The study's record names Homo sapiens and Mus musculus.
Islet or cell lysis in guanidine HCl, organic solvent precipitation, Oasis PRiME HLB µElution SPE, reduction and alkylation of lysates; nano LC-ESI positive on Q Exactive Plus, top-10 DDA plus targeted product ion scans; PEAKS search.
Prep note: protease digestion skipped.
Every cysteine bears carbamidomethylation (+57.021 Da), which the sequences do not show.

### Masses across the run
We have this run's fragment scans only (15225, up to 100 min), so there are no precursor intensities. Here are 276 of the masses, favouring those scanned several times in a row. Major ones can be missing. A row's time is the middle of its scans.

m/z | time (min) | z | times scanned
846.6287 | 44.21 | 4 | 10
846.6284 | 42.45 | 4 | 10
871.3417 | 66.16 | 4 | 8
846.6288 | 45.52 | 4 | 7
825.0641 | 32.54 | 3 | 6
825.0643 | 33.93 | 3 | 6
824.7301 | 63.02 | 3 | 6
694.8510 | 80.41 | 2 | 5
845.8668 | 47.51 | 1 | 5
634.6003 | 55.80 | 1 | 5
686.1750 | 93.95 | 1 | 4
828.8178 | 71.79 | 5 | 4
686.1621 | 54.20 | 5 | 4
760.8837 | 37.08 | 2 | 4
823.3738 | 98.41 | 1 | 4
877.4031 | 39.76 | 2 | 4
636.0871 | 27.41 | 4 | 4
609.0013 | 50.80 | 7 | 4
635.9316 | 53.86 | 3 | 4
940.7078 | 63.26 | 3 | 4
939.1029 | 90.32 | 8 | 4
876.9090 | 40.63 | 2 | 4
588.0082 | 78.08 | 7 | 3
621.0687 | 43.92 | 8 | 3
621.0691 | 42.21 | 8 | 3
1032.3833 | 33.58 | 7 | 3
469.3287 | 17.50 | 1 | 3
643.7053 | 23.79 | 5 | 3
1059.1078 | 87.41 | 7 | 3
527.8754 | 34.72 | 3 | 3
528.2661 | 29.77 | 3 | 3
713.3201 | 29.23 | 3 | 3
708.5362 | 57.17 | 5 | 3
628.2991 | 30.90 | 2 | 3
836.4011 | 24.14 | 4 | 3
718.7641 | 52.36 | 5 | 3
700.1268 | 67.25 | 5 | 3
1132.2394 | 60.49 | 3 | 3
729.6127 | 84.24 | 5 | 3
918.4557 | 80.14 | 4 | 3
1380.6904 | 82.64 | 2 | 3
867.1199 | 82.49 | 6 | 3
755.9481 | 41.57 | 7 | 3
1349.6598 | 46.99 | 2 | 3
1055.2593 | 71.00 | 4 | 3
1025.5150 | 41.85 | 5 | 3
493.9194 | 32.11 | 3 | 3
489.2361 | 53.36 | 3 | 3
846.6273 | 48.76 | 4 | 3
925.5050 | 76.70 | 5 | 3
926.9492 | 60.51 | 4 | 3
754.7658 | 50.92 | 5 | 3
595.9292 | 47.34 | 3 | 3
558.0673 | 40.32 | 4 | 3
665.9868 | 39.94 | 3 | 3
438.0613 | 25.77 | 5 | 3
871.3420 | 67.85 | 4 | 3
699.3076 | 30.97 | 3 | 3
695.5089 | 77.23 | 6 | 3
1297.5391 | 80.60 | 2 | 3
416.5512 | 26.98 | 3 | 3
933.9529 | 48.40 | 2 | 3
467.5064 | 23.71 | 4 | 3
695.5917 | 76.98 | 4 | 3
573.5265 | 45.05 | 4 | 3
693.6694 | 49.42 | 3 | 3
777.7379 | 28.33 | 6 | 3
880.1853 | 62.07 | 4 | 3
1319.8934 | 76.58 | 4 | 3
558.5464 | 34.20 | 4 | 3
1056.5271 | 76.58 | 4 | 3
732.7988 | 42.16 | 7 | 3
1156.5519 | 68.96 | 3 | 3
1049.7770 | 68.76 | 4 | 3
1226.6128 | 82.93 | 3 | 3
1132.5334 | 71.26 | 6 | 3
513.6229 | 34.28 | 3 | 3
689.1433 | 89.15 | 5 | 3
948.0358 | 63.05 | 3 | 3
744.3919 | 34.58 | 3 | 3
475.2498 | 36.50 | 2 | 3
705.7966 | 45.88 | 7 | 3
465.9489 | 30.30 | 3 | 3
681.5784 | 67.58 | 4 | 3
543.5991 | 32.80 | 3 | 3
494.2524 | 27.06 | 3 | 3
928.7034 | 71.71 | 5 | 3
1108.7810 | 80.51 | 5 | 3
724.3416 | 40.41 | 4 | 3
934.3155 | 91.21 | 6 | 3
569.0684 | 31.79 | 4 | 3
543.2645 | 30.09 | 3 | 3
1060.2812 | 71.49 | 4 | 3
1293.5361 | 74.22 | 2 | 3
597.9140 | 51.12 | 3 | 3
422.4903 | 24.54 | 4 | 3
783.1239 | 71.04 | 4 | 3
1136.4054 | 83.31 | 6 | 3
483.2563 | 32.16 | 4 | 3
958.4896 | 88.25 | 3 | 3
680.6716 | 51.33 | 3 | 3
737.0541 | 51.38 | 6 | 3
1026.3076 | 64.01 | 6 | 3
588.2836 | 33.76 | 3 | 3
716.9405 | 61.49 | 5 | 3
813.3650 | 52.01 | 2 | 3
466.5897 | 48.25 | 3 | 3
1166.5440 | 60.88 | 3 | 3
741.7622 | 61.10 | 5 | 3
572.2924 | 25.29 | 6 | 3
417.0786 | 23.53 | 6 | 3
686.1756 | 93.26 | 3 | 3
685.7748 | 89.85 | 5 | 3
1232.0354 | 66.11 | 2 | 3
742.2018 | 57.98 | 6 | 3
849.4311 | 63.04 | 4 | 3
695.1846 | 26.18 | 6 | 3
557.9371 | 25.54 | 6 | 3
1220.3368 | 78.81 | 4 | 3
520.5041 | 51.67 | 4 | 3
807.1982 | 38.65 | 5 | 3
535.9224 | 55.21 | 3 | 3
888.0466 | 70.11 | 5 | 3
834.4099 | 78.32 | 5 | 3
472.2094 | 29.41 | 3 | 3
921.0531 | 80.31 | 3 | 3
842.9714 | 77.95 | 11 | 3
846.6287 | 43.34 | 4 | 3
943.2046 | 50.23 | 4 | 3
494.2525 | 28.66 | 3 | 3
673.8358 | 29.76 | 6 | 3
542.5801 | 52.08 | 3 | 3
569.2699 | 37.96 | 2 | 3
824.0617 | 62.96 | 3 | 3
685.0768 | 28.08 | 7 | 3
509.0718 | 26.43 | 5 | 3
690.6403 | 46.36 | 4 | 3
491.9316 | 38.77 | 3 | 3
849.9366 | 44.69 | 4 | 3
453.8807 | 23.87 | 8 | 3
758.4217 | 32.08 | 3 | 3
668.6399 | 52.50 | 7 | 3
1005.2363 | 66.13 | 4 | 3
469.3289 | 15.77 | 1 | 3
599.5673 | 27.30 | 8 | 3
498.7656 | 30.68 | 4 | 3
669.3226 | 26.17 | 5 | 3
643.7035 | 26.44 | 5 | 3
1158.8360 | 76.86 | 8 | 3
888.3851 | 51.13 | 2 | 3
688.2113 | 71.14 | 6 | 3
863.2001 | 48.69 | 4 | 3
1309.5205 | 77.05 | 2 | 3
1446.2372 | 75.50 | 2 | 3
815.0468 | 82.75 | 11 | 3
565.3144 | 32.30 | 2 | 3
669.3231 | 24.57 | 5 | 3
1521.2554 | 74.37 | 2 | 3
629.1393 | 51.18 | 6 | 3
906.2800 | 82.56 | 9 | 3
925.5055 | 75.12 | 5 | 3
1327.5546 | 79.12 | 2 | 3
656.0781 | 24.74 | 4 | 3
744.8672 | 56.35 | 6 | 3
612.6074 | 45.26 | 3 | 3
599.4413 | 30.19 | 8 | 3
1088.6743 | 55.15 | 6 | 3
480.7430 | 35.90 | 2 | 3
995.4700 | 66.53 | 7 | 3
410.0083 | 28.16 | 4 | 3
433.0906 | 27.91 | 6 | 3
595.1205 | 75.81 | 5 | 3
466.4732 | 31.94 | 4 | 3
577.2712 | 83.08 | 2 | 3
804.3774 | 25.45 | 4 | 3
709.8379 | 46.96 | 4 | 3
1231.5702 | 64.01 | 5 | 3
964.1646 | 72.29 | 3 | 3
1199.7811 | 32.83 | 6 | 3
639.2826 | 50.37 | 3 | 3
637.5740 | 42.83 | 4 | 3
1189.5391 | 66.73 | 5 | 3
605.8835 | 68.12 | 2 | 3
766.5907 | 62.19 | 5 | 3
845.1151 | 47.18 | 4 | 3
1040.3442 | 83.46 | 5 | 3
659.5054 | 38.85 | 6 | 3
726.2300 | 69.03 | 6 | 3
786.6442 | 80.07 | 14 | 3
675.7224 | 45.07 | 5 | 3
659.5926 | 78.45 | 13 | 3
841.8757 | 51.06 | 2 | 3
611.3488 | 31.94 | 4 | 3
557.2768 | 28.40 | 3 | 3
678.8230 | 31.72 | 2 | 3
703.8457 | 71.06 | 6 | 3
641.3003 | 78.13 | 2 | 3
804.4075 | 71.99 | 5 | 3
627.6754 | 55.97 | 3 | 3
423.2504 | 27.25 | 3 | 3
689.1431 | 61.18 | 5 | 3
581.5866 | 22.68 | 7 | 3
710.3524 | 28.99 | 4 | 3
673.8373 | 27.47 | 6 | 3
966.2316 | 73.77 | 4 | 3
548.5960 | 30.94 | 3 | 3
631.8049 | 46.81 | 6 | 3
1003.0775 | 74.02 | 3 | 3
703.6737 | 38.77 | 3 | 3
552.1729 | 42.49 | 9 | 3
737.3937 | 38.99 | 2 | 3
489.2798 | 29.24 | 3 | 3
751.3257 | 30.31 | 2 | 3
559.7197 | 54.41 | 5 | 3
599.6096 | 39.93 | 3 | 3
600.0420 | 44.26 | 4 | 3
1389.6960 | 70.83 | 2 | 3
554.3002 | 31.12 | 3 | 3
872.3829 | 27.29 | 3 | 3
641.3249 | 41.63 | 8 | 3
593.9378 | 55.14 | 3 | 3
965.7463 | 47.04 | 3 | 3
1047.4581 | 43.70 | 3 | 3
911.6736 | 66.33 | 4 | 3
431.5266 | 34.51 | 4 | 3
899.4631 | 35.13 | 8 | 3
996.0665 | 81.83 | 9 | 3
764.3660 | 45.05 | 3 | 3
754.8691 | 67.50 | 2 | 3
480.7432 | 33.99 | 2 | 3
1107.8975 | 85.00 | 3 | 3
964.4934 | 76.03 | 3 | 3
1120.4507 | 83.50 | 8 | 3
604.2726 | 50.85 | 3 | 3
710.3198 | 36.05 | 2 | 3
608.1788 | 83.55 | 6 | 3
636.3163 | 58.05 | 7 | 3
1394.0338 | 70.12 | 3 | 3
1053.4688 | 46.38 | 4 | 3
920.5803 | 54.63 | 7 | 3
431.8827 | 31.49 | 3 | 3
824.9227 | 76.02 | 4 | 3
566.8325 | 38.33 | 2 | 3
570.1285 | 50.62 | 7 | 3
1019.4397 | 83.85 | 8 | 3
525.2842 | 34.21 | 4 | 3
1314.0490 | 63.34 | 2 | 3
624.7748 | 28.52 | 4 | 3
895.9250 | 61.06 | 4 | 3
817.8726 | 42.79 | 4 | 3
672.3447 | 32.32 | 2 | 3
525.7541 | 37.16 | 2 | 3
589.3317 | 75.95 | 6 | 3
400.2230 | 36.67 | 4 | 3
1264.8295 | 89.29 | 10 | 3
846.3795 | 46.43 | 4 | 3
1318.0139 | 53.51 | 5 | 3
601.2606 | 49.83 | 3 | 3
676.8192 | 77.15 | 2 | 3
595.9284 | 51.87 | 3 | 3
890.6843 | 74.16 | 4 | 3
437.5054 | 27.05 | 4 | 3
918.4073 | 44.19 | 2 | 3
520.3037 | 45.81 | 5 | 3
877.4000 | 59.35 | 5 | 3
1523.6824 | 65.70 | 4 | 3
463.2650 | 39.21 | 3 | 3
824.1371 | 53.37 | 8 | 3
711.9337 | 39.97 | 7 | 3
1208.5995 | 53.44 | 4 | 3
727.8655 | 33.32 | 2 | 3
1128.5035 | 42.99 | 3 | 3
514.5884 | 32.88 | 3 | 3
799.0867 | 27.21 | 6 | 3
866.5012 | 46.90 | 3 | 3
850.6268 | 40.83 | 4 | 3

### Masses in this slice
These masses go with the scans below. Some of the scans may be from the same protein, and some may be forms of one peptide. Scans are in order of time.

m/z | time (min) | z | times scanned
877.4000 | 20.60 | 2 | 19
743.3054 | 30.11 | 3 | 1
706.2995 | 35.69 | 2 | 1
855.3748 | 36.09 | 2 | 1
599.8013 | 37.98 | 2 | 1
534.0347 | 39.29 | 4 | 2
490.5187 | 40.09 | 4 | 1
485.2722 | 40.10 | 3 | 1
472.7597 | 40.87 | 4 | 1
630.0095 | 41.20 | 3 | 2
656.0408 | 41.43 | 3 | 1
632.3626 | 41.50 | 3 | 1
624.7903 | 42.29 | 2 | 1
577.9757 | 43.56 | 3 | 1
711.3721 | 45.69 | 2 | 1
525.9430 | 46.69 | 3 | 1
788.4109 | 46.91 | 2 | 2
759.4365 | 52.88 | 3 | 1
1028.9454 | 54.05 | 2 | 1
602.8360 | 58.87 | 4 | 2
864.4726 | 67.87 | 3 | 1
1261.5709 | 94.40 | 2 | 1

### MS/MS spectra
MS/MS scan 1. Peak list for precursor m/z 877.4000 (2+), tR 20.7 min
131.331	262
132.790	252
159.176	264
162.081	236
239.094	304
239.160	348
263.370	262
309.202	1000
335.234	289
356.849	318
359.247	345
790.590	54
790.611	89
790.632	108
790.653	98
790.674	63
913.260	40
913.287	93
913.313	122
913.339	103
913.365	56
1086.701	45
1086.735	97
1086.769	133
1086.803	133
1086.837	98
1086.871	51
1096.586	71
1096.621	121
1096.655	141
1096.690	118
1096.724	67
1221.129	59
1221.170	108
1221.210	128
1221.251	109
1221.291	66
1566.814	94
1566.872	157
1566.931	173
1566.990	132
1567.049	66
Putative IDs: unidentified

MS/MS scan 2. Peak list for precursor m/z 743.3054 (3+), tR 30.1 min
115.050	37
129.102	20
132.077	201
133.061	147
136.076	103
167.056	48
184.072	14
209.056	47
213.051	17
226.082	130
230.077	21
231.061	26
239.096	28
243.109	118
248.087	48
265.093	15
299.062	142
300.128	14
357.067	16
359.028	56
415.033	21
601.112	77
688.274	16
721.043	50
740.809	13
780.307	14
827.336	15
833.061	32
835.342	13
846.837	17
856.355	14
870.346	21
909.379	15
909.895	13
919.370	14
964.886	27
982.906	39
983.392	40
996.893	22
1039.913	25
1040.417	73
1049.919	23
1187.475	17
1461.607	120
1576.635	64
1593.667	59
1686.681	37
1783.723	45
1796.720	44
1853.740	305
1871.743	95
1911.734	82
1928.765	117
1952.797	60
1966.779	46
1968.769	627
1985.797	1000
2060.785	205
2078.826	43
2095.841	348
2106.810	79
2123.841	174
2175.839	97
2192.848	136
Putative IDs:
1) NQGGYDRYSGGNYRDNYDN [90%]
From: RNA-binding protein 3 (RBM3, P98179, Homo sapiens)
Fragment assignments:
133.061	y1 +N
248.087	y2 +D
1187.475	y10
1593.667	y13 +RYS
1871.743	y15 +YD
1928.765	y16 +G
964.886	y16 2+
1985.797	y17 +G
243.109	b2 +NQ
300.128	b3 +G
909.379	b16 2+
2095.841	b18 +YD
115.050	y1-H2O
230.077	y2-H2O
231.061	y2-NH3
1576.635	y13-NH3
1853.740	y15-H2O
1911.734	y16-NH3
1968.769	y17-NH3
226.082	b2-NH3
1686.681	b15-NH3
2078.826	b18-NH3
1039.913	b18-NH3 2+
136.076	imm Y

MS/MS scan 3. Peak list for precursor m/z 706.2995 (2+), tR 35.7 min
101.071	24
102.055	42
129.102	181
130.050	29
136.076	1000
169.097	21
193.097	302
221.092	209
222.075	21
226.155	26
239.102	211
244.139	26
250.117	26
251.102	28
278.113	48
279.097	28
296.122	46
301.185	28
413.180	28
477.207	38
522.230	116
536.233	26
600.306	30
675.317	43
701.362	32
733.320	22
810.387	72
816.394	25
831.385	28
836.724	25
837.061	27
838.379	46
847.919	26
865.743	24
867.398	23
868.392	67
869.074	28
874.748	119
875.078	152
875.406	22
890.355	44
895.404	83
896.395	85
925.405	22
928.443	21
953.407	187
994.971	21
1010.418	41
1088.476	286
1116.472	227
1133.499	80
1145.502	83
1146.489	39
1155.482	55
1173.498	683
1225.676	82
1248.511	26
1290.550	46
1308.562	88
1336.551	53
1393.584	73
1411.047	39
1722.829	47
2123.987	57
Putative IDs:
1) YDSRPGGYGYGYG [99%]
From: RNA-binding protein 3 (RBM3, P98179, Homo sapiens)
Fragment assignments:
239.102	y2 +YG
296.122	y3 +G
890.355	y9
1133.499	y11 +SR
1248.511	y12 +D
279.097	b2 +YD
522.230	b4 +SR
733.320	b7 +PGG
896.395	b8 +Y
953.407	b9 +G
477.207	b9 2+
1116.472	b10 +Y
1173.498	b11 +G
1336.551	b12 +Y
221.092	y2-H2O
278.113	y3-H2O
1155.482	b11-H2O
251.102	a2
868.392	a8
1088.476	a10
1145.502	a11
1308.562	a12
244.139	internal-SR
136.076	imm Y

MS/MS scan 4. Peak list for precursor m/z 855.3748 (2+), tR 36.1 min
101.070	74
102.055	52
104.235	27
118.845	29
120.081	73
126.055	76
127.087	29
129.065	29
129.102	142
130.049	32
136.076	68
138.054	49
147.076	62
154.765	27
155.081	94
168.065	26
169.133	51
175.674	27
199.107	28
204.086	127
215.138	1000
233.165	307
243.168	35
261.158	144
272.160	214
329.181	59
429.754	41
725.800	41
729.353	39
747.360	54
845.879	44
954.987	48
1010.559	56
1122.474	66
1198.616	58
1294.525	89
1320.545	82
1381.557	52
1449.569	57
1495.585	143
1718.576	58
Putative IDs:
1) FLEGGKDSCQGDSGGPV [99%]
From: Trypsin-2 (PRSS2, P07478, Homo sapiens) (or a close relative)
Fragment assignments:
215.138	y2 +PV
272.160	y3 +G
329.181	y4 +G
1320.545	y14
1449.569	y15 +E
261.158	b2 +FL
747.360	b7
1122.474	b10 +SCQ
1294.525	b12 +GD
1381.557	b13 +S
1495.585	b15 +GG
729.353	b7-H2O
233.165	a2
127.087	internal-GP-CO
155.081	internal-GP
101.070	imm Q
102.055	imm E
120.081	imm F

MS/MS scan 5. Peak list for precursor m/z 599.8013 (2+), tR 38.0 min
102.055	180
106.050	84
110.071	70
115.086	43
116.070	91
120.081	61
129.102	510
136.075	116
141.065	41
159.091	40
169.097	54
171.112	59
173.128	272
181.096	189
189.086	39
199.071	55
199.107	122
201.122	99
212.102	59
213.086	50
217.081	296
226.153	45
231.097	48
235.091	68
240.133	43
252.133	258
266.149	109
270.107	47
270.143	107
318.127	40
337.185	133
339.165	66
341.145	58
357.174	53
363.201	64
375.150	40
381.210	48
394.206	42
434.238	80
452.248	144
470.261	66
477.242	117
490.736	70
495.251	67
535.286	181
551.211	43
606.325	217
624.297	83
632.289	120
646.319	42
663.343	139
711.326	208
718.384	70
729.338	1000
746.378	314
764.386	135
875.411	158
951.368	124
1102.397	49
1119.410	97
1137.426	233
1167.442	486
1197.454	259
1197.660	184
Putative IDs:
1) SLPTAPPAAGTES [90%]
From: Trypsin-2 (PRSS2, P07478, Homo sapiens)
Fragment assignments:
106.050	y1 +S
235.091	y2 +E
632.289	y7
729.338	y8 +P
201.122	b2 +SL
470.261	b5 +PTA
217.081	y2-H2O
318.127	y3-H2O
375.150	y4-H2O
711.326	y8-H2O
381.210	b4-H2O
452.248	b5-H2O
173.128	a2
240.133	internal-PAA
252.133	internal-PTA-H2O
266.149	internal-APP
270.143	internal-PTA
337.185	internal-APPA
394.206	internal-PPAAG
495.251	internal-PPAAGT
535.286	internal-PTAPPA
102.055	imm E

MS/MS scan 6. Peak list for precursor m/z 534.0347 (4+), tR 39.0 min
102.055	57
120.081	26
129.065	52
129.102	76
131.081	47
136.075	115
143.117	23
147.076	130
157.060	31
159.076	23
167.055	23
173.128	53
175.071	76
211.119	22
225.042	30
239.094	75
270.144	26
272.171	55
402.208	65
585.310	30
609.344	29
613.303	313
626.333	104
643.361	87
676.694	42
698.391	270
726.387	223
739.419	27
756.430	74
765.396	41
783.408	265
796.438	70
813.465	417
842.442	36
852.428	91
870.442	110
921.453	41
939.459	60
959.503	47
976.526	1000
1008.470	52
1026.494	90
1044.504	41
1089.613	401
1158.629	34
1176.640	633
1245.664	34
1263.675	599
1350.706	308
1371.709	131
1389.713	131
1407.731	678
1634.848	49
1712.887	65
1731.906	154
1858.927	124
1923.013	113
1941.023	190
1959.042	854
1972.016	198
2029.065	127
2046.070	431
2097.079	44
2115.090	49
Putative IDs:
1) SSARPGGLGSSSLYGLGASRPR [99%]
From: Keratin, type II cytoskeletal 7 (KRT7, P08729, Homo sapiens) (or a close relative)
Fragment assignments:
272.171	y2 +PR
643.361	y6
813.465	y8 +GL
976.526	y9 +Y
1089.613	y10 +L
1176.640	y11 +S
1263.675	y12 +S
1350.706	y13 +S
1407.731	y14 +G
1634.848	y17 +GGL
1731.906	y18 +P
2046.070	y21 +SAR
175.071	b2 +SS
402.208	b4 +AR
613.303	b7 +PGG
726.387	b8 +L
783.408	b9 +G
870.442	b10 +S
1044.504	b12 +SS
626.333	y6-NH3
739.419	y7-NH3
796.438	y8-NH3
959.503	y9-NH3
1158.629	y11-H2O
1245.664	y12-H2O
1389.713	y14-H2O
2029.065	y21-NH3
157.060	b2-H2O
765.396	b9-H2O
852.428	b10-H2O
939.459	b11-H2O
1026.494	b12-H2O
147.076	a2
585.310	a7
698.391	a8
842.442	a10
129.065	internal-GA
131.081	internal-SA-CO
159.076	internal-SA
136.075	imm Y

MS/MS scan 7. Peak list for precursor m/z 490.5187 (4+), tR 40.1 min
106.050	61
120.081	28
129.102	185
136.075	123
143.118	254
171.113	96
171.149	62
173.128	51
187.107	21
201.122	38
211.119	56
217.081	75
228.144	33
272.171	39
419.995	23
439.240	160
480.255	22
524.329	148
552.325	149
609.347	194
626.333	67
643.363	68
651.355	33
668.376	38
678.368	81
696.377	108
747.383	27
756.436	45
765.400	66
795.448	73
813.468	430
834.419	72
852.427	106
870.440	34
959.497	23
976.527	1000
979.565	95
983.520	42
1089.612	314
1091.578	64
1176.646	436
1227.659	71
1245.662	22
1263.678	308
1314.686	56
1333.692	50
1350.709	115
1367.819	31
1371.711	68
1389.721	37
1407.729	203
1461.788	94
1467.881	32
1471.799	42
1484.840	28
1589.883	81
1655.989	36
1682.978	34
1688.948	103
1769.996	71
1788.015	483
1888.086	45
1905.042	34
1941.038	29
Compared with scan 6, this peptide measures about 174.06 Da lighter. The peaks in common include that scan's y6, y8, y9, y10, y11, y12, y13 and y14. Shifted by that mass: scan 6's b4 to 228.144 (b2 here), b7 to 439.240 (b5 here), b8 to 552.325 (b6 here), b9 to 609.347 (b7 here), b10 to 696.377 (b8 here).
Putative IDs:
1) ARPGGLGSSSLYGLGASRPR [99%]
From: Keratin, type II cytoskeletal 7 (KRT7, P08729, Homo sapiens) (or a close relative)
Fragment assignments:
272.171	y2 +PR
643.363	y6
813.468	y8 +GL
976.527	y9 +Y
1089.612	y10 +L
1176.646	y11 +S
1263.678	y12 +S
1350.709	y13 +S
1407.729	y14 +G
228.144	b2 +AR
439.240	b5 +PGG
552.325	b6 +L
609.347	b7 +G
696.377	b8 +S
870.440	b10 +SS
983.520	b11 +L
626.333	y6-NH3
959.497	y9-NH3
480.255	y9-NH3 2+
1245.662	y12-H2O
1333.692	y13-NH3
1389.721	y14-H2O
211.119	b2-NH3
678.368	b8-H2O
765.400	b9-H2O
852.427	b10-H2O
524.329	a6
143.118	internal-GL-CO
171.113	internal-GL
173.128	internal-SL-CO
201.122	internal-SL
136.075	imm Y

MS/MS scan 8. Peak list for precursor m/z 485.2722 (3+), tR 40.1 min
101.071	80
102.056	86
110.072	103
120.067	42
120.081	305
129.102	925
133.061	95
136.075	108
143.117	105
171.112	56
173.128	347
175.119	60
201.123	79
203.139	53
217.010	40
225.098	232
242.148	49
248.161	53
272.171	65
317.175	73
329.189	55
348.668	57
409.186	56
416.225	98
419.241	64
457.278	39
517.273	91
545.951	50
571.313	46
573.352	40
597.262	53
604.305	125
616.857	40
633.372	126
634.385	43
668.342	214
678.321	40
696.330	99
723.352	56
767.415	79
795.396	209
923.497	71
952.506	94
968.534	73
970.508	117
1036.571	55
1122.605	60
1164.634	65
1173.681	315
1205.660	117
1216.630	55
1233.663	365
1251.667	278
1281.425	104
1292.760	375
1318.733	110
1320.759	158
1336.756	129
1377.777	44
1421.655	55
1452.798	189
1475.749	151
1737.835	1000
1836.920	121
Putative IDs:
1) SHKDEVVKIQSLA [99%]
From: Ras GTPase-activating-like protein IQGAP1 (IQGAP1, P46940, Homo sapiens)
Fragment assignments:
203.139	y2 +LA
225.098	b2 +SH
597.262	b5 +KDE
696.330	b6 +V
348.668	b6 2+
795.396	b7 +V
923.497	b8 +K
1036.571	b9 +I
1164.634	b10 +Q
1251.667	b11 +S
678.321	b6-H2O
1233.663	b11-H2O
101.071	imm Q
102.056	imm E
110.072	imm H

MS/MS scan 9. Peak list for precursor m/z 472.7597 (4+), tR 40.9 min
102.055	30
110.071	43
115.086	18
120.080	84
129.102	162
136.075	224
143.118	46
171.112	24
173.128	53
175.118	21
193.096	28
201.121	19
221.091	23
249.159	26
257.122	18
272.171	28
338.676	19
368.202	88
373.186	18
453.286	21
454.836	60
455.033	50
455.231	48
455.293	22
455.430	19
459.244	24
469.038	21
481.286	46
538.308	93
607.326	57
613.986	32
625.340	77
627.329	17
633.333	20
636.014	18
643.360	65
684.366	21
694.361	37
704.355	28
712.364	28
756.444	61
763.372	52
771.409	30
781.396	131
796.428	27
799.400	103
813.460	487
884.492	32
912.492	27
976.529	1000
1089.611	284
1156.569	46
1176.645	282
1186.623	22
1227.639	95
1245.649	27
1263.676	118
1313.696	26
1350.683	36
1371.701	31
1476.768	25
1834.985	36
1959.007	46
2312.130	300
Compared with scan 7, this peptide measures about 71.04 Da lighter. The peaks in common include scan 7's y2, y6, y8, y9, y10, y11 and y12. Shifted by that mass: that scan's b5 to 368.202 (b4 here), b6 to 481.286 (b5 here), b7 to 538.308 (b6 here), b8 to 625.340 (b7 here), b10 to 799.400 (b9 here).
Putative IDs:
1) RPGGLGSSSLYGLGASRPR [99%]
From: Keratin, type II cytoskeletal 7 (KRT7, P08729, Homo sapiens) (or a close relative)
Fragment assignments:
175.118	y1 +R
272.171	y2 +P
643.360	y6
756.444	y7 +L
813.460	y8 +G
976.529	y9 +Y
1089.611	y10 +L
1176.645	y11 +S
1263.676	y12 +S
368.202	b4
481.286	b5 +L
538.308	b6 +G
625.340	b7 +S
712.364	b8 +S
799.400	b9 +S
912.492	b10 +L
1245.649	b13 +YGL
607.326	b7-H2O
694.361	b8-H2O
781.396	b9-H2O
1227.639	b13-H2O
771.409	a9
884.492	a10
143.118	internal-GL-CO
171.112	internal-GL
173.128	internal-SL-CO
193.096	internal-YG-CO
201.121	internal-SL
221.091	internal-YG
136.075	imm Y

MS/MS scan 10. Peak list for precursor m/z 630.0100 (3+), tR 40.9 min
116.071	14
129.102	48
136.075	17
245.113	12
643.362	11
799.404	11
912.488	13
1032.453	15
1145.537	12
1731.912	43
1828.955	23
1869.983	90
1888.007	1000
The same neutral mass as scan 9, in a different charge state and at about the same time. The peaks in common include scan 9's b9, b10 and y6.
Putative IDs:
1) RPGGLGSSSLYGLGASRPR [60%]
2) none of these [40%]
From: Keratin, type II cytoskeletal 7 (KRT7, P08729, Homo sapiens) (or a close relative), if the peptide is right
Fragment assignments:
643.362	y6
1731.912	y18
799.404	b9
912.488	b10 +L
1888.007	precursor
136.075	imm Y

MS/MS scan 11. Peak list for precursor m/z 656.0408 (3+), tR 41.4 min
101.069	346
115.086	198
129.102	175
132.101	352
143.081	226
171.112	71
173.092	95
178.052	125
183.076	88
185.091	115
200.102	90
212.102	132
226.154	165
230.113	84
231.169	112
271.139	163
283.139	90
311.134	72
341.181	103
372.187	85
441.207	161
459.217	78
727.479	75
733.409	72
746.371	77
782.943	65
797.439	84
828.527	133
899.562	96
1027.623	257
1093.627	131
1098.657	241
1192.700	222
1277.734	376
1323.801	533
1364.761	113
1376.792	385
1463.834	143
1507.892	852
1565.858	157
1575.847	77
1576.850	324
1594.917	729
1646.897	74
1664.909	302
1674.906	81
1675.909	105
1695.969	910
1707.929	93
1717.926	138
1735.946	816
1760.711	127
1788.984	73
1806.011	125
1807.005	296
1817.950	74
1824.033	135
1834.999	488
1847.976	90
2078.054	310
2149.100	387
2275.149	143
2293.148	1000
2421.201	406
Putative IDs:
1) AAQTSPSPKAGAATGRIVAVI [99%]
From: ATP synthase F(1) complex subunit beta, mitochondrial (ATP5F1B, P06576, Homo sapiens)
Fragment assignments:
132.101	y1 +I
231.169	y2 +V
727.479	y7
828.527	y8 +T
899.562	y9 +A
1027.623	y11 +GA
1098.657	y12 +A
1323.801	y14 +PK
1507.892	y16 +PS
1594.917	y17 +S
1695.969	y18 +T
1824.033	y19 +Q
143.081	b2 +AA
271.139	b3 +Q
372.187	b4 +T
459.217	b5 +S
1664.909	b18
1735.946	b19 +A
1834.999	b20 +V
1806.011	y19-H2O
1807.005	y19-NH3
441.207	b5-H2O
1646.897	b18-H2O
1717.926	b19-H2O
115.086	a2
171.112	internal-VA
173.092	internal-AT
185.091	internal-SP
200.102	internal-AQ
212.102	internal-QT-H2O
226.154	internal-PK
230.113	internal-QT
101.069	imm Q

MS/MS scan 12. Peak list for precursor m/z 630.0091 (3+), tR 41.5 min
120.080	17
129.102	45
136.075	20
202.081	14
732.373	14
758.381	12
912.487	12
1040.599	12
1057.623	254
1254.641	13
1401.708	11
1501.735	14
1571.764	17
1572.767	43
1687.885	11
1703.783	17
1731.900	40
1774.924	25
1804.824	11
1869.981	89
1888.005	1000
Putative IDs:
1) RPGGLGSSSLYGLGASRPR [60%]
2) none of these [40%]
From: Keratin, type II cytoskeletal 7 (KRT7, P08729, Homo sapiens) (or a close relative), if the peptide is right
Fragment assignments:
1731.900	y18
912.487	b10
1888.005	precursor
136.075	imm Y

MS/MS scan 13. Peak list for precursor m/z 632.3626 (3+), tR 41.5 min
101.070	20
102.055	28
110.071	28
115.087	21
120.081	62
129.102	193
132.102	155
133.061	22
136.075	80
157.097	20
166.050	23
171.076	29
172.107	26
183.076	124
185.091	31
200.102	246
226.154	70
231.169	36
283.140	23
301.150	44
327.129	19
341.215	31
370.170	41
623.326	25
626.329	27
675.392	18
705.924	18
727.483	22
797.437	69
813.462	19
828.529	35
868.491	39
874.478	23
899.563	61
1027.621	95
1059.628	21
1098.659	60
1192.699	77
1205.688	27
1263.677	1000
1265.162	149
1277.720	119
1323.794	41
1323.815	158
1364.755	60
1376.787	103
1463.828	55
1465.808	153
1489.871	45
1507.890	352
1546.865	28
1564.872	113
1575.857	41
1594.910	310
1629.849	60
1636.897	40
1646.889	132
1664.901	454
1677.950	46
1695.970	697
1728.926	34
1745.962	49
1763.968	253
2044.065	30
Relative to scan 11, this peptide measures about 71.03 Da lighter. The peaks in common include scan 11's y8, y9, y11, y12, y14, y16, y17 and y18. Moved by the same mass: that scan's b3 to 200.102 (b2 here), b4 to 301.150 (b3 here), b19 to 1664.901 (b18 here), b20 to 1763.968 (b19 here).
Putative IDs:
1) AQTSPSPKAGAATGRIVAVI [99%]
From: ATP synthase F(1) complex subunit beta, mitochondrial (ATP5F1B, P06576, Homo sapiens)
Fragment assignments:
132.102	y1 +I
231.169	y2 +V
727.483	y7
828.529	y8 +T
899.563	y9 +A
1027.621	y11 +GA
1098.659	y12 +A
1323.815	y14 +PK
705.924	y15 2+ +S
1507.890	y16 +P
1594.910	y17 +S
1695.970	y18 +T
200.102	b2 +AQ
301.150	b3 +T
797.437	b17 2+
1664.901	b18 +A
1763.968	b19 +V
1489.871	y16-H2O
1677.950	y18-H2O
183.076	b2-NH3
283.140	b3-H2O
370.170	b4-H2O
1575.857	b17-H2O
1646.889	b18-H2O
1745.962	b19-H2O
172.107	a2
1636.897	a18
157.097	internal-SP-CO
185.091	internal-SP
226.154	internal-PK
101.070	imm Q

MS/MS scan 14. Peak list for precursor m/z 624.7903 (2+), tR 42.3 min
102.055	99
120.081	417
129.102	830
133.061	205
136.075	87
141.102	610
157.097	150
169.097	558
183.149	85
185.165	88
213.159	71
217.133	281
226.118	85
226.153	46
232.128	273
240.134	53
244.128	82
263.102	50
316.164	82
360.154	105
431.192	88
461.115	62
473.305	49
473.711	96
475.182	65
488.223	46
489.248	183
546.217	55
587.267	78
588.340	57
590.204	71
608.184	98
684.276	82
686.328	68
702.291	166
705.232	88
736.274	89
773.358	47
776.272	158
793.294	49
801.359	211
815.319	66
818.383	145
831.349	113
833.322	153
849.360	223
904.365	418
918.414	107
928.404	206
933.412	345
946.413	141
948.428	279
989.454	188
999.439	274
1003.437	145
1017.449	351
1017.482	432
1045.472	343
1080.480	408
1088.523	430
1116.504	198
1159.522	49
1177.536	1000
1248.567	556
Putative IDs:
1) APFDDDDKIVGG [99%]
From: Trypsin-2 (PRSS2, P07478, Homo sapiens) (or a close relative)
Fragment assignments:
133.061	y2 +GG
232.128	y3 +V
473.305	y5 +KI
588.340	y6 +D
818.383	y8 +DD
933.412	y9 +D
1080.480	y10 +F
1177.536	y11 +P
169.097	b2 +AP
316.164	b3 +F
431.192	b4 +D
546.217	b5 +D
776.272	b7 +DD
904.365	b8 +K
1017.449	b9 +I
1116.504	b10 +V
587.267	b11 2+ +G
686.328	y7-NH3
801.359	y8-NH3
1159.522	y11-H2O
999.439	b9-H2O
141.102	a2
989.454	a9
1088.523	a10
1248.567	precursor
129.102	internal-VG-CO
157.097	internal-VG
185.165	internal-IV-CO
213.159	internal-IV
244.128	internal-DK
263.102	internal-FD
360.154	internal-PFD
461.115	internal-DDDD
475.182	internal-PFDD
590.204	internal-PFDDD
705.232	internal-PFDDDD
120.081	imm F

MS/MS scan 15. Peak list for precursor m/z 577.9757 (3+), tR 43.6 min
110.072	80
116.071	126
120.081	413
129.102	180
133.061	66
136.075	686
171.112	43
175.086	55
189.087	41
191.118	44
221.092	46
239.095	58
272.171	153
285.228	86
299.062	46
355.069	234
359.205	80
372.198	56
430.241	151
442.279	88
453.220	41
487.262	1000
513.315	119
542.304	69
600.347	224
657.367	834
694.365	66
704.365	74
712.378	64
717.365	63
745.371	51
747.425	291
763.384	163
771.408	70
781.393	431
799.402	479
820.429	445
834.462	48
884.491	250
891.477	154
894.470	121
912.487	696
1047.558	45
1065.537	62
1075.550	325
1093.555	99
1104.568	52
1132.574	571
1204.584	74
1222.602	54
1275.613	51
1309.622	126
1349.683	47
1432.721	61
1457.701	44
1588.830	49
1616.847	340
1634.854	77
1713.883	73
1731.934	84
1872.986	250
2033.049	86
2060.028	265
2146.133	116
Relative to scan 9, the neutral mass is about 156.10 Da lighter. Shared peaks include scan 9's b8, b9 and b10. Shifted by that mass: that scan's y2 to 116.071 (y1 here), y6 to 487.262 (y5 here), y7 to 600.347 (y6 here), y8 to 657.367 (y7 here), y9 to 820.429 (y8 here).
Putative IDs:
1) RPGGLGSSSLYGLGASRP [99%]
From: Keratin, type II cytoskeletal 7 (KRT7, P08729, Homo sapiens) (or a close relative)
Fragment assignments:
116.071	y1 +P
272.171	y2 +R
359.205	y3 +S
430.241	y4 +A
487.262	y5 +G
600.347	y6 +L
657.367	y7 +G
820.429	y8 +Y
712.378	b8
799.402	b9 +S
912.487	b10 +L
1075.550	b11 +Y
1132.574	b12 +G
1616.847	b17
694.365	b8-H2O
781.393	b9-H2O
894.470	b10-H2O
771.408	a9
884.491	a10
1047.558	a11
171.112	internal-GL
221.092	internal-YG
372.198	internal-GASR
136.075	imm Y

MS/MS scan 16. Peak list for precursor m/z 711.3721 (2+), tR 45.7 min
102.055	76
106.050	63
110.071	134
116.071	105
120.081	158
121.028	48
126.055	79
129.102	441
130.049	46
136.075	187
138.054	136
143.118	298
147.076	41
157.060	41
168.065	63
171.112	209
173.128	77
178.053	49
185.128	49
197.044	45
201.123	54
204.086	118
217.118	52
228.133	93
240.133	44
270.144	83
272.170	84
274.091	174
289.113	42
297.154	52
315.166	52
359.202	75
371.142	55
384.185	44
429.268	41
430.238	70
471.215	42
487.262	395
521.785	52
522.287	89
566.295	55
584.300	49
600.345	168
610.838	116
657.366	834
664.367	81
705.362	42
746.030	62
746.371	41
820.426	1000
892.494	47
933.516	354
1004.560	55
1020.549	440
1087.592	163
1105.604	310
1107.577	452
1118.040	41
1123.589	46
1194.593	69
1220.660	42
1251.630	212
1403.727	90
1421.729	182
Compared with scan 15, the neutral mass is about 310.18 Da lighter. Shared peaks include that scan's y1, y2, y3, y4, y5, y6, y7 and y8.
Putative IDs:
1) GLGSSSLYGLGASRP [99%]
From: Keratin, type II cytoskeletal 7 (KRT7, P08729, Homo sapiens) (or a close relative)
Fragment assignments:
116.071	y1 +P
272.170	y2 +R
359.202	y3 +S
430.238	y4 +A
487.262	y5 +G
600.345	y6 +L
657.366	y7 +G
820.426	y8 +Y
933.516	y9 +L
1020.549	y10 +S
1107.577	y11 +S
1194.593	y12 +S
1251.630	y13 +G
171.112	b2 +GL
228.133	b3 +G
315.166	b4 +S
297.154	b4-H2O
384.185	b5-H2O
471.215	b6-H2O
584.300	b7-H2O
143.118	a2
1421.729	precursor
173.128	internal-SL-CO
201.123	internal-SL
136.075	imm Y

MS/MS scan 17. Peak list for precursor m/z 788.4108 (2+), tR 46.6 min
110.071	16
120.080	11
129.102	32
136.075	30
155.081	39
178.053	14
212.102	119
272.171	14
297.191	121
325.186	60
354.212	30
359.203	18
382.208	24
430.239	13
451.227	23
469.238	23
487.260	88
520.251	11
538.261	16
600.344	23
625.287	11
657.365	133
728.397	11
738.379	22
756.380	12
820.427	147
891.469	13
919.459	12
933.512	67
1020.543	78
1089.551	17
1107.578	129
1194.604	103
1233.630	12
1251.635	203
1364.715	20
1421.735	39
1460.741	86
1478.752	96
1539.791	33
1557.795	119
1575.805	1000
Relative to scan 16, this peptide measures about 154.08 Da heavier. Shared peaks include that scan's y6, y7, y8, y9, y10, y11, y12 and y13. Shifted by that mass: scan 16's b2 to 325.186 (b4 here), b3 to 382.208 (b5 here), b4 to 469.238 (b6 here).
Putative IDs:
1) PGGLGSSSLYGLGASRP [99%]
From: Keratin, type II cytoskeletal 7 (KRT7, P08729, Homo sapiens) (or a close relative)
Fragment assignments:
272.171	y2 +RP
359.203	y3 +S
430.239	y4 +A
487.260	y5 +G
600.344	y6 +L
657.365	y7 +G
820.427	y8 +Y
933.512	y9 +L
1020.543	y10 +S
1107.578	y11 +S
1194.604	y12 +S
1251.635	y13 +G
1364.715	y14 +L
1421.735	y15 +G
1478.752	y16 +G
155.081	b2 +PG
212.102	b3 +G
325.186	b4 +L
382.208	b5 +G
469.238	b6 +S
756.380	b9 +SSL
1089.551	b12 +YGL
1460.741	b16
451.227	b6-H2O
538.261	b7-H2O
625.287	b8-H2O
738.379	b9-H2O
297.191	a4
354.212	a5
1575.805	precursor
136.075	imm Y

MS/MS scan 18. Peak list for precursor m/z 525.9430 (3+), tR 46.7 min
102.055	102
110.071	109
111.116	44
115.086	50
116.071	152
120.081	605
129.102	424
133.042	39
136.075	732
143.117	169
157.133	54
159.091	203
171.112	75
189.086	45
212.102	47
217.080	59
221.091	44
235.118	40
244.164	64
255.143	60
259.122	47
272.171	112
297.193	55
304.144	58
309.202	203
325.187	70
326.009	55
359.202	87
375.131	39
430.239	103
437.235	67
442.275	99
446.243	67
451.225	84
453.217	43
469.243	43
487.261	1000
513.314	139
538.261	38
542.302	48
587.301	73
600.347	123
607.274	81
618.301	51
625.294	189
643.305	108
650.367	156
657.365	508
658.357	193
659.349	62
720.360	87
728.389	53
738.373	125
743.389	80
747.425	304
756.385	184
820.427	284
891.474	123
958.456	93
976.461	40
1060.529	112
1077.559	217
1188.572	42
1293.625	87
The same neutral mass as scan 17, at another charge and at about the same time. Shared peaks include scan 17's b9, y2, y3, y4, y5, y6, y7 and y8.
Putative IDs:
1) PGGLGSSSLYGLGASRP [99%]
From: Keratin, type II cytoskeletal 7 (KRT7, P08729, Homo sapiens) (or a close relative)
Fragment assignments:
116.071	y1 +P
272.171	y2 +R
359.202	y3 +S
430.239	y4 +A
487.261	y5 +G
600.347	y6 +L
657.365	y7 +G
820.427	y8 +Y
212.102	b3 +PGG
325.187	b4 +L
469.243	b6 +GS
643.305	b8 +SS
756.385	b9 +L
976.461	b11 +YG
255.143	y2-NH3
451.225	b6-H2O
538.261	b7-H2O
625.294	b8-H2O
738.373	b9-H2O
958.456	b11-H2O
297.193	a4
728.389	a9
143.117	internal-GL-CO
171.112	internal-GL
221.091	internal-YG
136.075	imm Y

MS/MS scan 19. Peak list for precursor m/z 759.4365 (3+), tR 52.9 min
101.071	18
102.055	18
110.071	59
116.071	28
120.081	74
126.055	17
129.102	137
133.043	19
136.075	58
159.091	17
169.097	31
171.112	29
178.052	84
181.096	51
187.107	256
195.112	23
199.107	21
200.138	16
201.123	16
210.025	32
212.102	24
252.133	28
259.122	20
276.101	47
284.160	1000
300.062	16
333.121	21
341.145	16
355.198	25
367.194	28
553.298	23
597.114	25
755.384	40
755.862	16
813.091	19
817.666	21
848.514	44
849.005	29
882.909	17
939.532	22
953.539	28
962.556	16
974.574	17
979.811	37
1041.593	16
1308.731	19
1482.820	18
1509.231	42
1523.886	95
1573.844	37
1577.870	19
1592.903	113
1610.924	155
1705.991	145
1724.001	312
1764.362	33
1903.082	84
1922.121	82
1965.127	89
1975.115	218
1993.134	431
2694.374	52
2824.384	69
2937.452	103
Putative IDs:
1) KLSSPAVINSRVSAISLPTAPPA [90%]
From: Trypsin-2 (PRSS2, P07478, Homo sapiens)
Fragment assignments:
187.107	y2 +PA
284.160	y3 +P
355.198	y4 +A
553.298	y6 +PT
1523.886	b15
1610.924	b16 +S
1724.001	b17 +L
1922.121	b19 +PT
1993.134	b20 +A
169.097	y2-H2O
1592.903	b16-H2O
1705.991	b17-H2O
1975.115	b20-H2O
171.112	internal-AV
181.096	internal-PT-H2O
195.112	internal-PP
199.107	internal-PT
201.123	internal-LS
367.194	internal-PTAP

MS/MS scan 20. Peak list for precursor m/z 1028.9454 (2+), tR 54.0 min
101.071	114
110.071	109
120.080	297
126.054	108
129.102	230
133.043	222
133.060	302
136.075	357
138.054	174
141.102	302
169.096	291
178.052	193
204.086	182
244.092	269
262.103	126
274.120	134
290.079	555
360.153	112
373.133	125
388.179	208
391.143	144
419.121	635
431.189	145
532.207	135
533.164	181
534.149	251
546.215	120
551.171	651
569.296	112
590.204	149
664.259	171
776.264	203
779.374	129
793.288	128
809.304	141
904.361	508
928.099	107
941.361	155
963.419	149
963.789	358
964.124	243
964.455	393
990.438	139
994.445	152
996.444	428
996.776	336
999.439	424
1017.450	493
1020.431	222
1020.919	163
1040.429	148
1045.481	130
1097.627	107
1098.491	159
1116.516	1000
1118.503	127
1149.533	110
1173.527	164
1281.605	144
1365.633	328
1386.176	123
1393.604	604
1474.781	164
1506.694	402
Against scan 14, this peptide measures about 808.31 Da heavier. The peaks in common include scan 14's b2, b4, b5, b7, b8, b9 and b10. Moved by the same mass: scan 14's y2 to 941.361 (y8 here), y3 to 1040.429 (y9 here), y5 to 1281.605 (y11 here).
Putative IDs:
1) APFDDDDKIVGGYICEEN [99%]
From: Trypsin-2 (PRSS2, P07478, Homo sapiens)
Fragment assignments:
133.060	y1 +N
262.103	y2 +E
391.143	y3 +E
551.171	y4 +C
664.259	y5 +I
941.361	y8 +GGY
1040.429	y9 +V
1281.605	y11 +KI
169.096	b2 +AP
431.189	b4 +FD
546.215	b5 +D
776.264	b7 +DD
904.361	b8 +K
1017.450	b9 +I
1116.516	b10 +V
1173.527	b11 +G
1393.604	b13 +GY
1506.694	b14 +I
244.092	y2-H2O
373.133	y3-H2O
533.164	y4-H2O
534.149	y4-NH3
809.304	y6-H2O
999.439	b9-H2O
1098.491	b10-H2O
141.102	a2
1020.431	precursor-NH3 2+
274.120	internal-IC
290.079	internal-CE
360.153	internal-PFD
419.121	internal-CEE
532.207	internal-ICEE
590.204	internal-PFDDD
120.080	imm F
133.043	imm C(cam)
136.075	imm Y

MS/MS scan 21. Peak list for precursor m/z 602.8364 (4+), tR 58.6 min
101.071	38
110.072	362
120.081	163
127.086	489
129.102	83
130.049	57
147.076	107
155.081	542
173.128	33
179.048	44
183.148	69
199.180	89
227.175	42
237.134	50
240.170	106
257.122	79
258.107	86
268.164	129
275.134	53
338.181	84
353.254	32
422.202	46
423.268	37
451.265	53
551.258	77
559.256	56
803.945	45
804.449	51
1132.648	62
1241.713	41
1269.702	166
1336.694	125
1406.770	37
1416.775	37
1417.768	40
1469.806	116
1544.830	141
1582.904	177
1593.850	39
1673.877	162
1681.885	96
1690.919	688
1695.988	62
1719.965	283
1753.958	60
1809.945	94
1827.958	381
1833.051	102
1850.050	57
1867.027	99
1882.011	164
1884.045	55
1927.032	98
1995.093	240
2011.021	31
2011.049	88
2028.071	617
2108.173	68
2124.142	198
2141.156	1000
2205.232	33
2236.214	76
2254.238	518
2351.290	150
Putative IDs:
1) GPIITVHPKEIRTFFIHFQQ [99%]
From: Epididymis-specific alpha-mannosidase (MAN2B2, Q9Y2E5, Homo sapiens)
Fragment assignments:
147.076	y1 +Q
275.134	y2 +Q
422.202	y3 +F
559.256	y4 +H
1593.850	y12
1827.958	y14 +HP
1927.032	y15 +V
2028.071	y16 +T
2141.156	y17 +I
2254.238	y18 +I
2351.290	y19 +P
155.081	b2 +GP
268.164	b3 +I
1850.050	b16
130.049	y1-NH3
257.122	y2-H2O
258.107	y2-NH3
1673.877	y13-NH3
1809.945	y14-H2O
2011.049	y16-NH3
2124.142	y17-NH3
2236.214	y18-H2O
1719.965	b15-NH3
127.086	a2
240.170	a3
199.180	internal-II-CO
227.175	internal-II
237.134	internal-VH
338.181	internal-TVH
451.265	internal-ITVH
101.071	imm Q
110.072	imm H
120.081	imm F

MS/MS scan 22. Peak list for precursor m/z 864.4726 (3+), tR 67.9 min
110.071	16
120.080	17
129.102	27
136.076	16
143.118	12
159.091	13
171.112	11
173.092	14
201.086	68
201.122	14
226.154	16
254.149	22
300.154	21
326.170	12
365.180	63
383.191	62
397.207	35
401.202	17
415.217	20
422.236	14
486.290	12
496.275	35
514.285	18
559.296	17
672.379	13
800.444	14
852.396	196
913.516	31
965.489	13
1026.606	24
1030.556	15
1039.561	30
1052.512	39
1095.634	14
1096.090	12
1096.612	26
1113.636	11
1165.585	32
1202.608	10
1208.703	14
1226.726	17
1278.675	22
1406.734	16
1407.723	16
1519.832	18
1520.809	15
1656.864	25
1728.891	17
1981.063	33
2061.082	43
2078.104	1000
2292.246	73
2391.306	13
Putative IDs:
1) EAVTLPPNLHLQILSIPGWRYSS [99%]
From: Epididymis-specific alpha-mannosidase (MAN2B2, Q9Y2E5, Homo sapiens)
Fragment assignments:
852.396	y7
965.489	y8 +I
1052.512	y9 +S
1165.585	y10 +L
1278.675	y11 +I
1406.734	y12 +Q
1519.832	y13 +L
1656.864	y14 +H
1981.063	y17 +PNL
2078.104	y18 +P
1039.561	y18 2+
1096.090	y19 2+ +L
2292.246	y20 +T
2391.306	y21 +V
201.086	b2 +EA
300.154	b3 +V
401.202	b4 +T
514.285	b5 +L
2061.082	y18-NH3
1030.556	y18-H2O 2+
383.191	b4-H2O
496.275	b5-H2O
173.092	a2
486.290	a5
143.118	internal-AV-CO
171.112	internal-AV
201.122	internal-VT
422.236	internal-LPPN
559.296	internal-PPNLH
672.379	internal-PPNLHL
110.071	imm H
136.076	imm Y
159.091	imm W

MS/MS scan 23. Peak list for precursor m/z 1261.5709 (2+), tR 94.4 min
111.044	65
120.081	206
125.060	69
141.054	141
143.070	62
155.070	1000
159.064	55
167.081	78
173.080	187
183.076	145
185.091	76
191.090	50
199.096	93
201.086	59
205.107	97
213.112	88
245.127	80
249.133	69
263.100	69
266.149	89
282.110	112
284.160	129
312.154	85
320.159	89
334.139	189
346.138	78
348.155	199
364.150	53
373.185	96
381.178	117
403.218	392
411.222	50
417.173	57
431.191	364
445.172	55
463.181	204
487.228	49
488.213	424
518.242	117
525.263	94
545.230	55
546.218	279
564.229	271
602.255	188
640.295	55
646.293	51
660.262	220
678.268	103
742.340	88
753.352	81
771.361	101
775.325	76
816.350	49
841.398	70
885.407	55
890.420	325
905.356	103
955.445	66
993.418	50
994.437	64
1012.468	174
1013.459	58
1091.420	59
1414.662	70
Putative IDs:
1) (ac)-SAFDTNPFADPVDVNPFQDPSVT [99%]
From: Secretory carrier-associated membrane protein 2 (SCAMP2, O15127, Homo sapiens)
Fragment assignments:
403.218	y4
518.242	y5 +D
646.293	y6 +Q
890.420	y8 +PF
1414.662	y13
201.086	b2 +(ac)-SA
348.155	b3 +F
463.181	b4 +D
564.229	b5 +T
678.268	b6 +N
775.325	b7 +P
993.418	b9 +FA
183.076	b2-H2O
445.172	b4-H2O
546.218	b5-H2O
660.262	b6-H2O
905.356	b8-NH3
1091.420	b10-NH3
320.159	a3
266.149	internal-PSV-H2O
284.160	internal-PSV
312.154	internal-DPV
334.139	internal-AFD
346.138	internal-FDT-H2O
364.150	internal-FDT
373.185	internal-PFQ
411.222	internal-PVDV
431.191	internal-PFAD
487.228	internal-NPFQ
488.213	internal-PFQD
525.263	internal-PVDVN
120.081	imm F

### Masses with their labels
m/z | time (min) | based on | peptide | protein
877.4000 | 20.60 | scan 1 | unknown | -
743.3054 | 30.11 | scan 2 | NQGGYDRYSGGNYRDNYDN | RBM3
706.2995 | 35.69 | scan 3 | YDSRPGGYGYGYG | RBM3
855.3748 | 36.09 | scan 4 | FLEGGKDSCQGDSGGPV | PRSS2 (or a close relative)
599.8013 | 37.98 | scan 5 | SLPTAPPAAGTES | PRSS2
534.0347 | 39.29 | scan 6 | SSARPGGLGSSSLYGLGASRPR | KRT7 (or a close relative)
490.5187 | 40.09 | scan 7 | ARPGGLGSSSLYGLGASRPR | KRT7 (or a close relative)
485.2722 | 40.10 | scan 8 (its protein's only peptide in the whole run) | SHKDEVVKIQSLA | IQGAP1 (rests on one peptide)
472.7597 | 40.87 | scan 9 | RPGGLGSSSLYGLGASRPR | KRT7 (or a close relative)
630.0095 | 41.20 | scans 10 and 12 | RPGGLGSSSLYGLGASRPR (uncertain) | KRT7 (or a close relative), if the peptide is right
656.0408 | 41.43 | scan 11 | AAQTSPSPKAGAATGRIVAVI | ATP5F1B
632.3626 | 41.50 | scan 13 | AQTSPSPKAGAATGRIVAVI | ATP5F1B
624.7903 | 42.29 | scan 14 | APFDDDDKIVGG | PRSS2 (or a close relative)
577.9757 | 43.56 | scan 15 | RPGGLGSSSLYGLGASRP | KRT7 (or a close relative)
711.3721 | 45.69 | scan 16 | GLGSSSLYGLGASRP | KRT7 (or a close relative)
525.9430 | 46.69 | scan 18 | PGGLGSSSLYGLGASRP | KRT7 (or a close relative)
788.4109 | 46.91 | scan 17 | PGGLGSSSLYGLGASRP | KRT7 (or a close relative)
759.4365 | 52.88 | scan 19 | KLSSPAVINSRVSAISLPTAPPA | PRSS2
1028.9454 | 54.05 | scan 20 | APFDDDDKIVGGYICEEN | PRSS2
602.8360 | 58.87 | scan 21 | GPIITVHPKEIRTFFIHFQQ | MAN2B2
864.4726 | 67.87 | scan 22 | EAVTLPPNLHLQILSIPGWRYSS | MAN2B2
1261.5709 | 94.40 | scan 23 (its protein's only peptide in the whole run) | (ac)-SAFDTNPFADPVDVNPFQDPSVT | SCAMP2 (rests on one peptide)

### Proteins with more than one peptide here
- Scans 2 and 3: 2 peptides of RNA-binding protein 3 (RBM3, P98179, Homo sapiens). These scans cover residues 118-130 and 139-157 of its 157 residues.
- Scans 4, 5, 14, 19 and 20: 5 peptides of Trypsin-2 (PRSS2, P07478, Homo sapiens). These scans cover residues 16-33, 112-139 and 188-204 of its 247 residues. 2 of the peptides could also come from a close relative.
- Scans 6, 7, 9, 15, 16, 17 and 18: 6 peptides of Keratin, type II cytoskeletal 7 (KRT7, P08729, Homo sapiens). These scans cover residues 27-48 of its 469 residues. Scans 10 and 12 may belong here too.
- Scans 11 and 13: 2 peptides of ATP synthase F(1) complex subunit beta, mitochondrial (ATP5F1B, P06576, Homo sapiens). These scans cover residues 47-67 of its 529 residues.
- Scans 21 and 22: 2 peptides of Epididymis-specific alpha-mannosidase (MAN2B2, Q9Y2E5, Homo sapiens). These scans cover residues 867-889 and 989-1008 of its 1009 residues.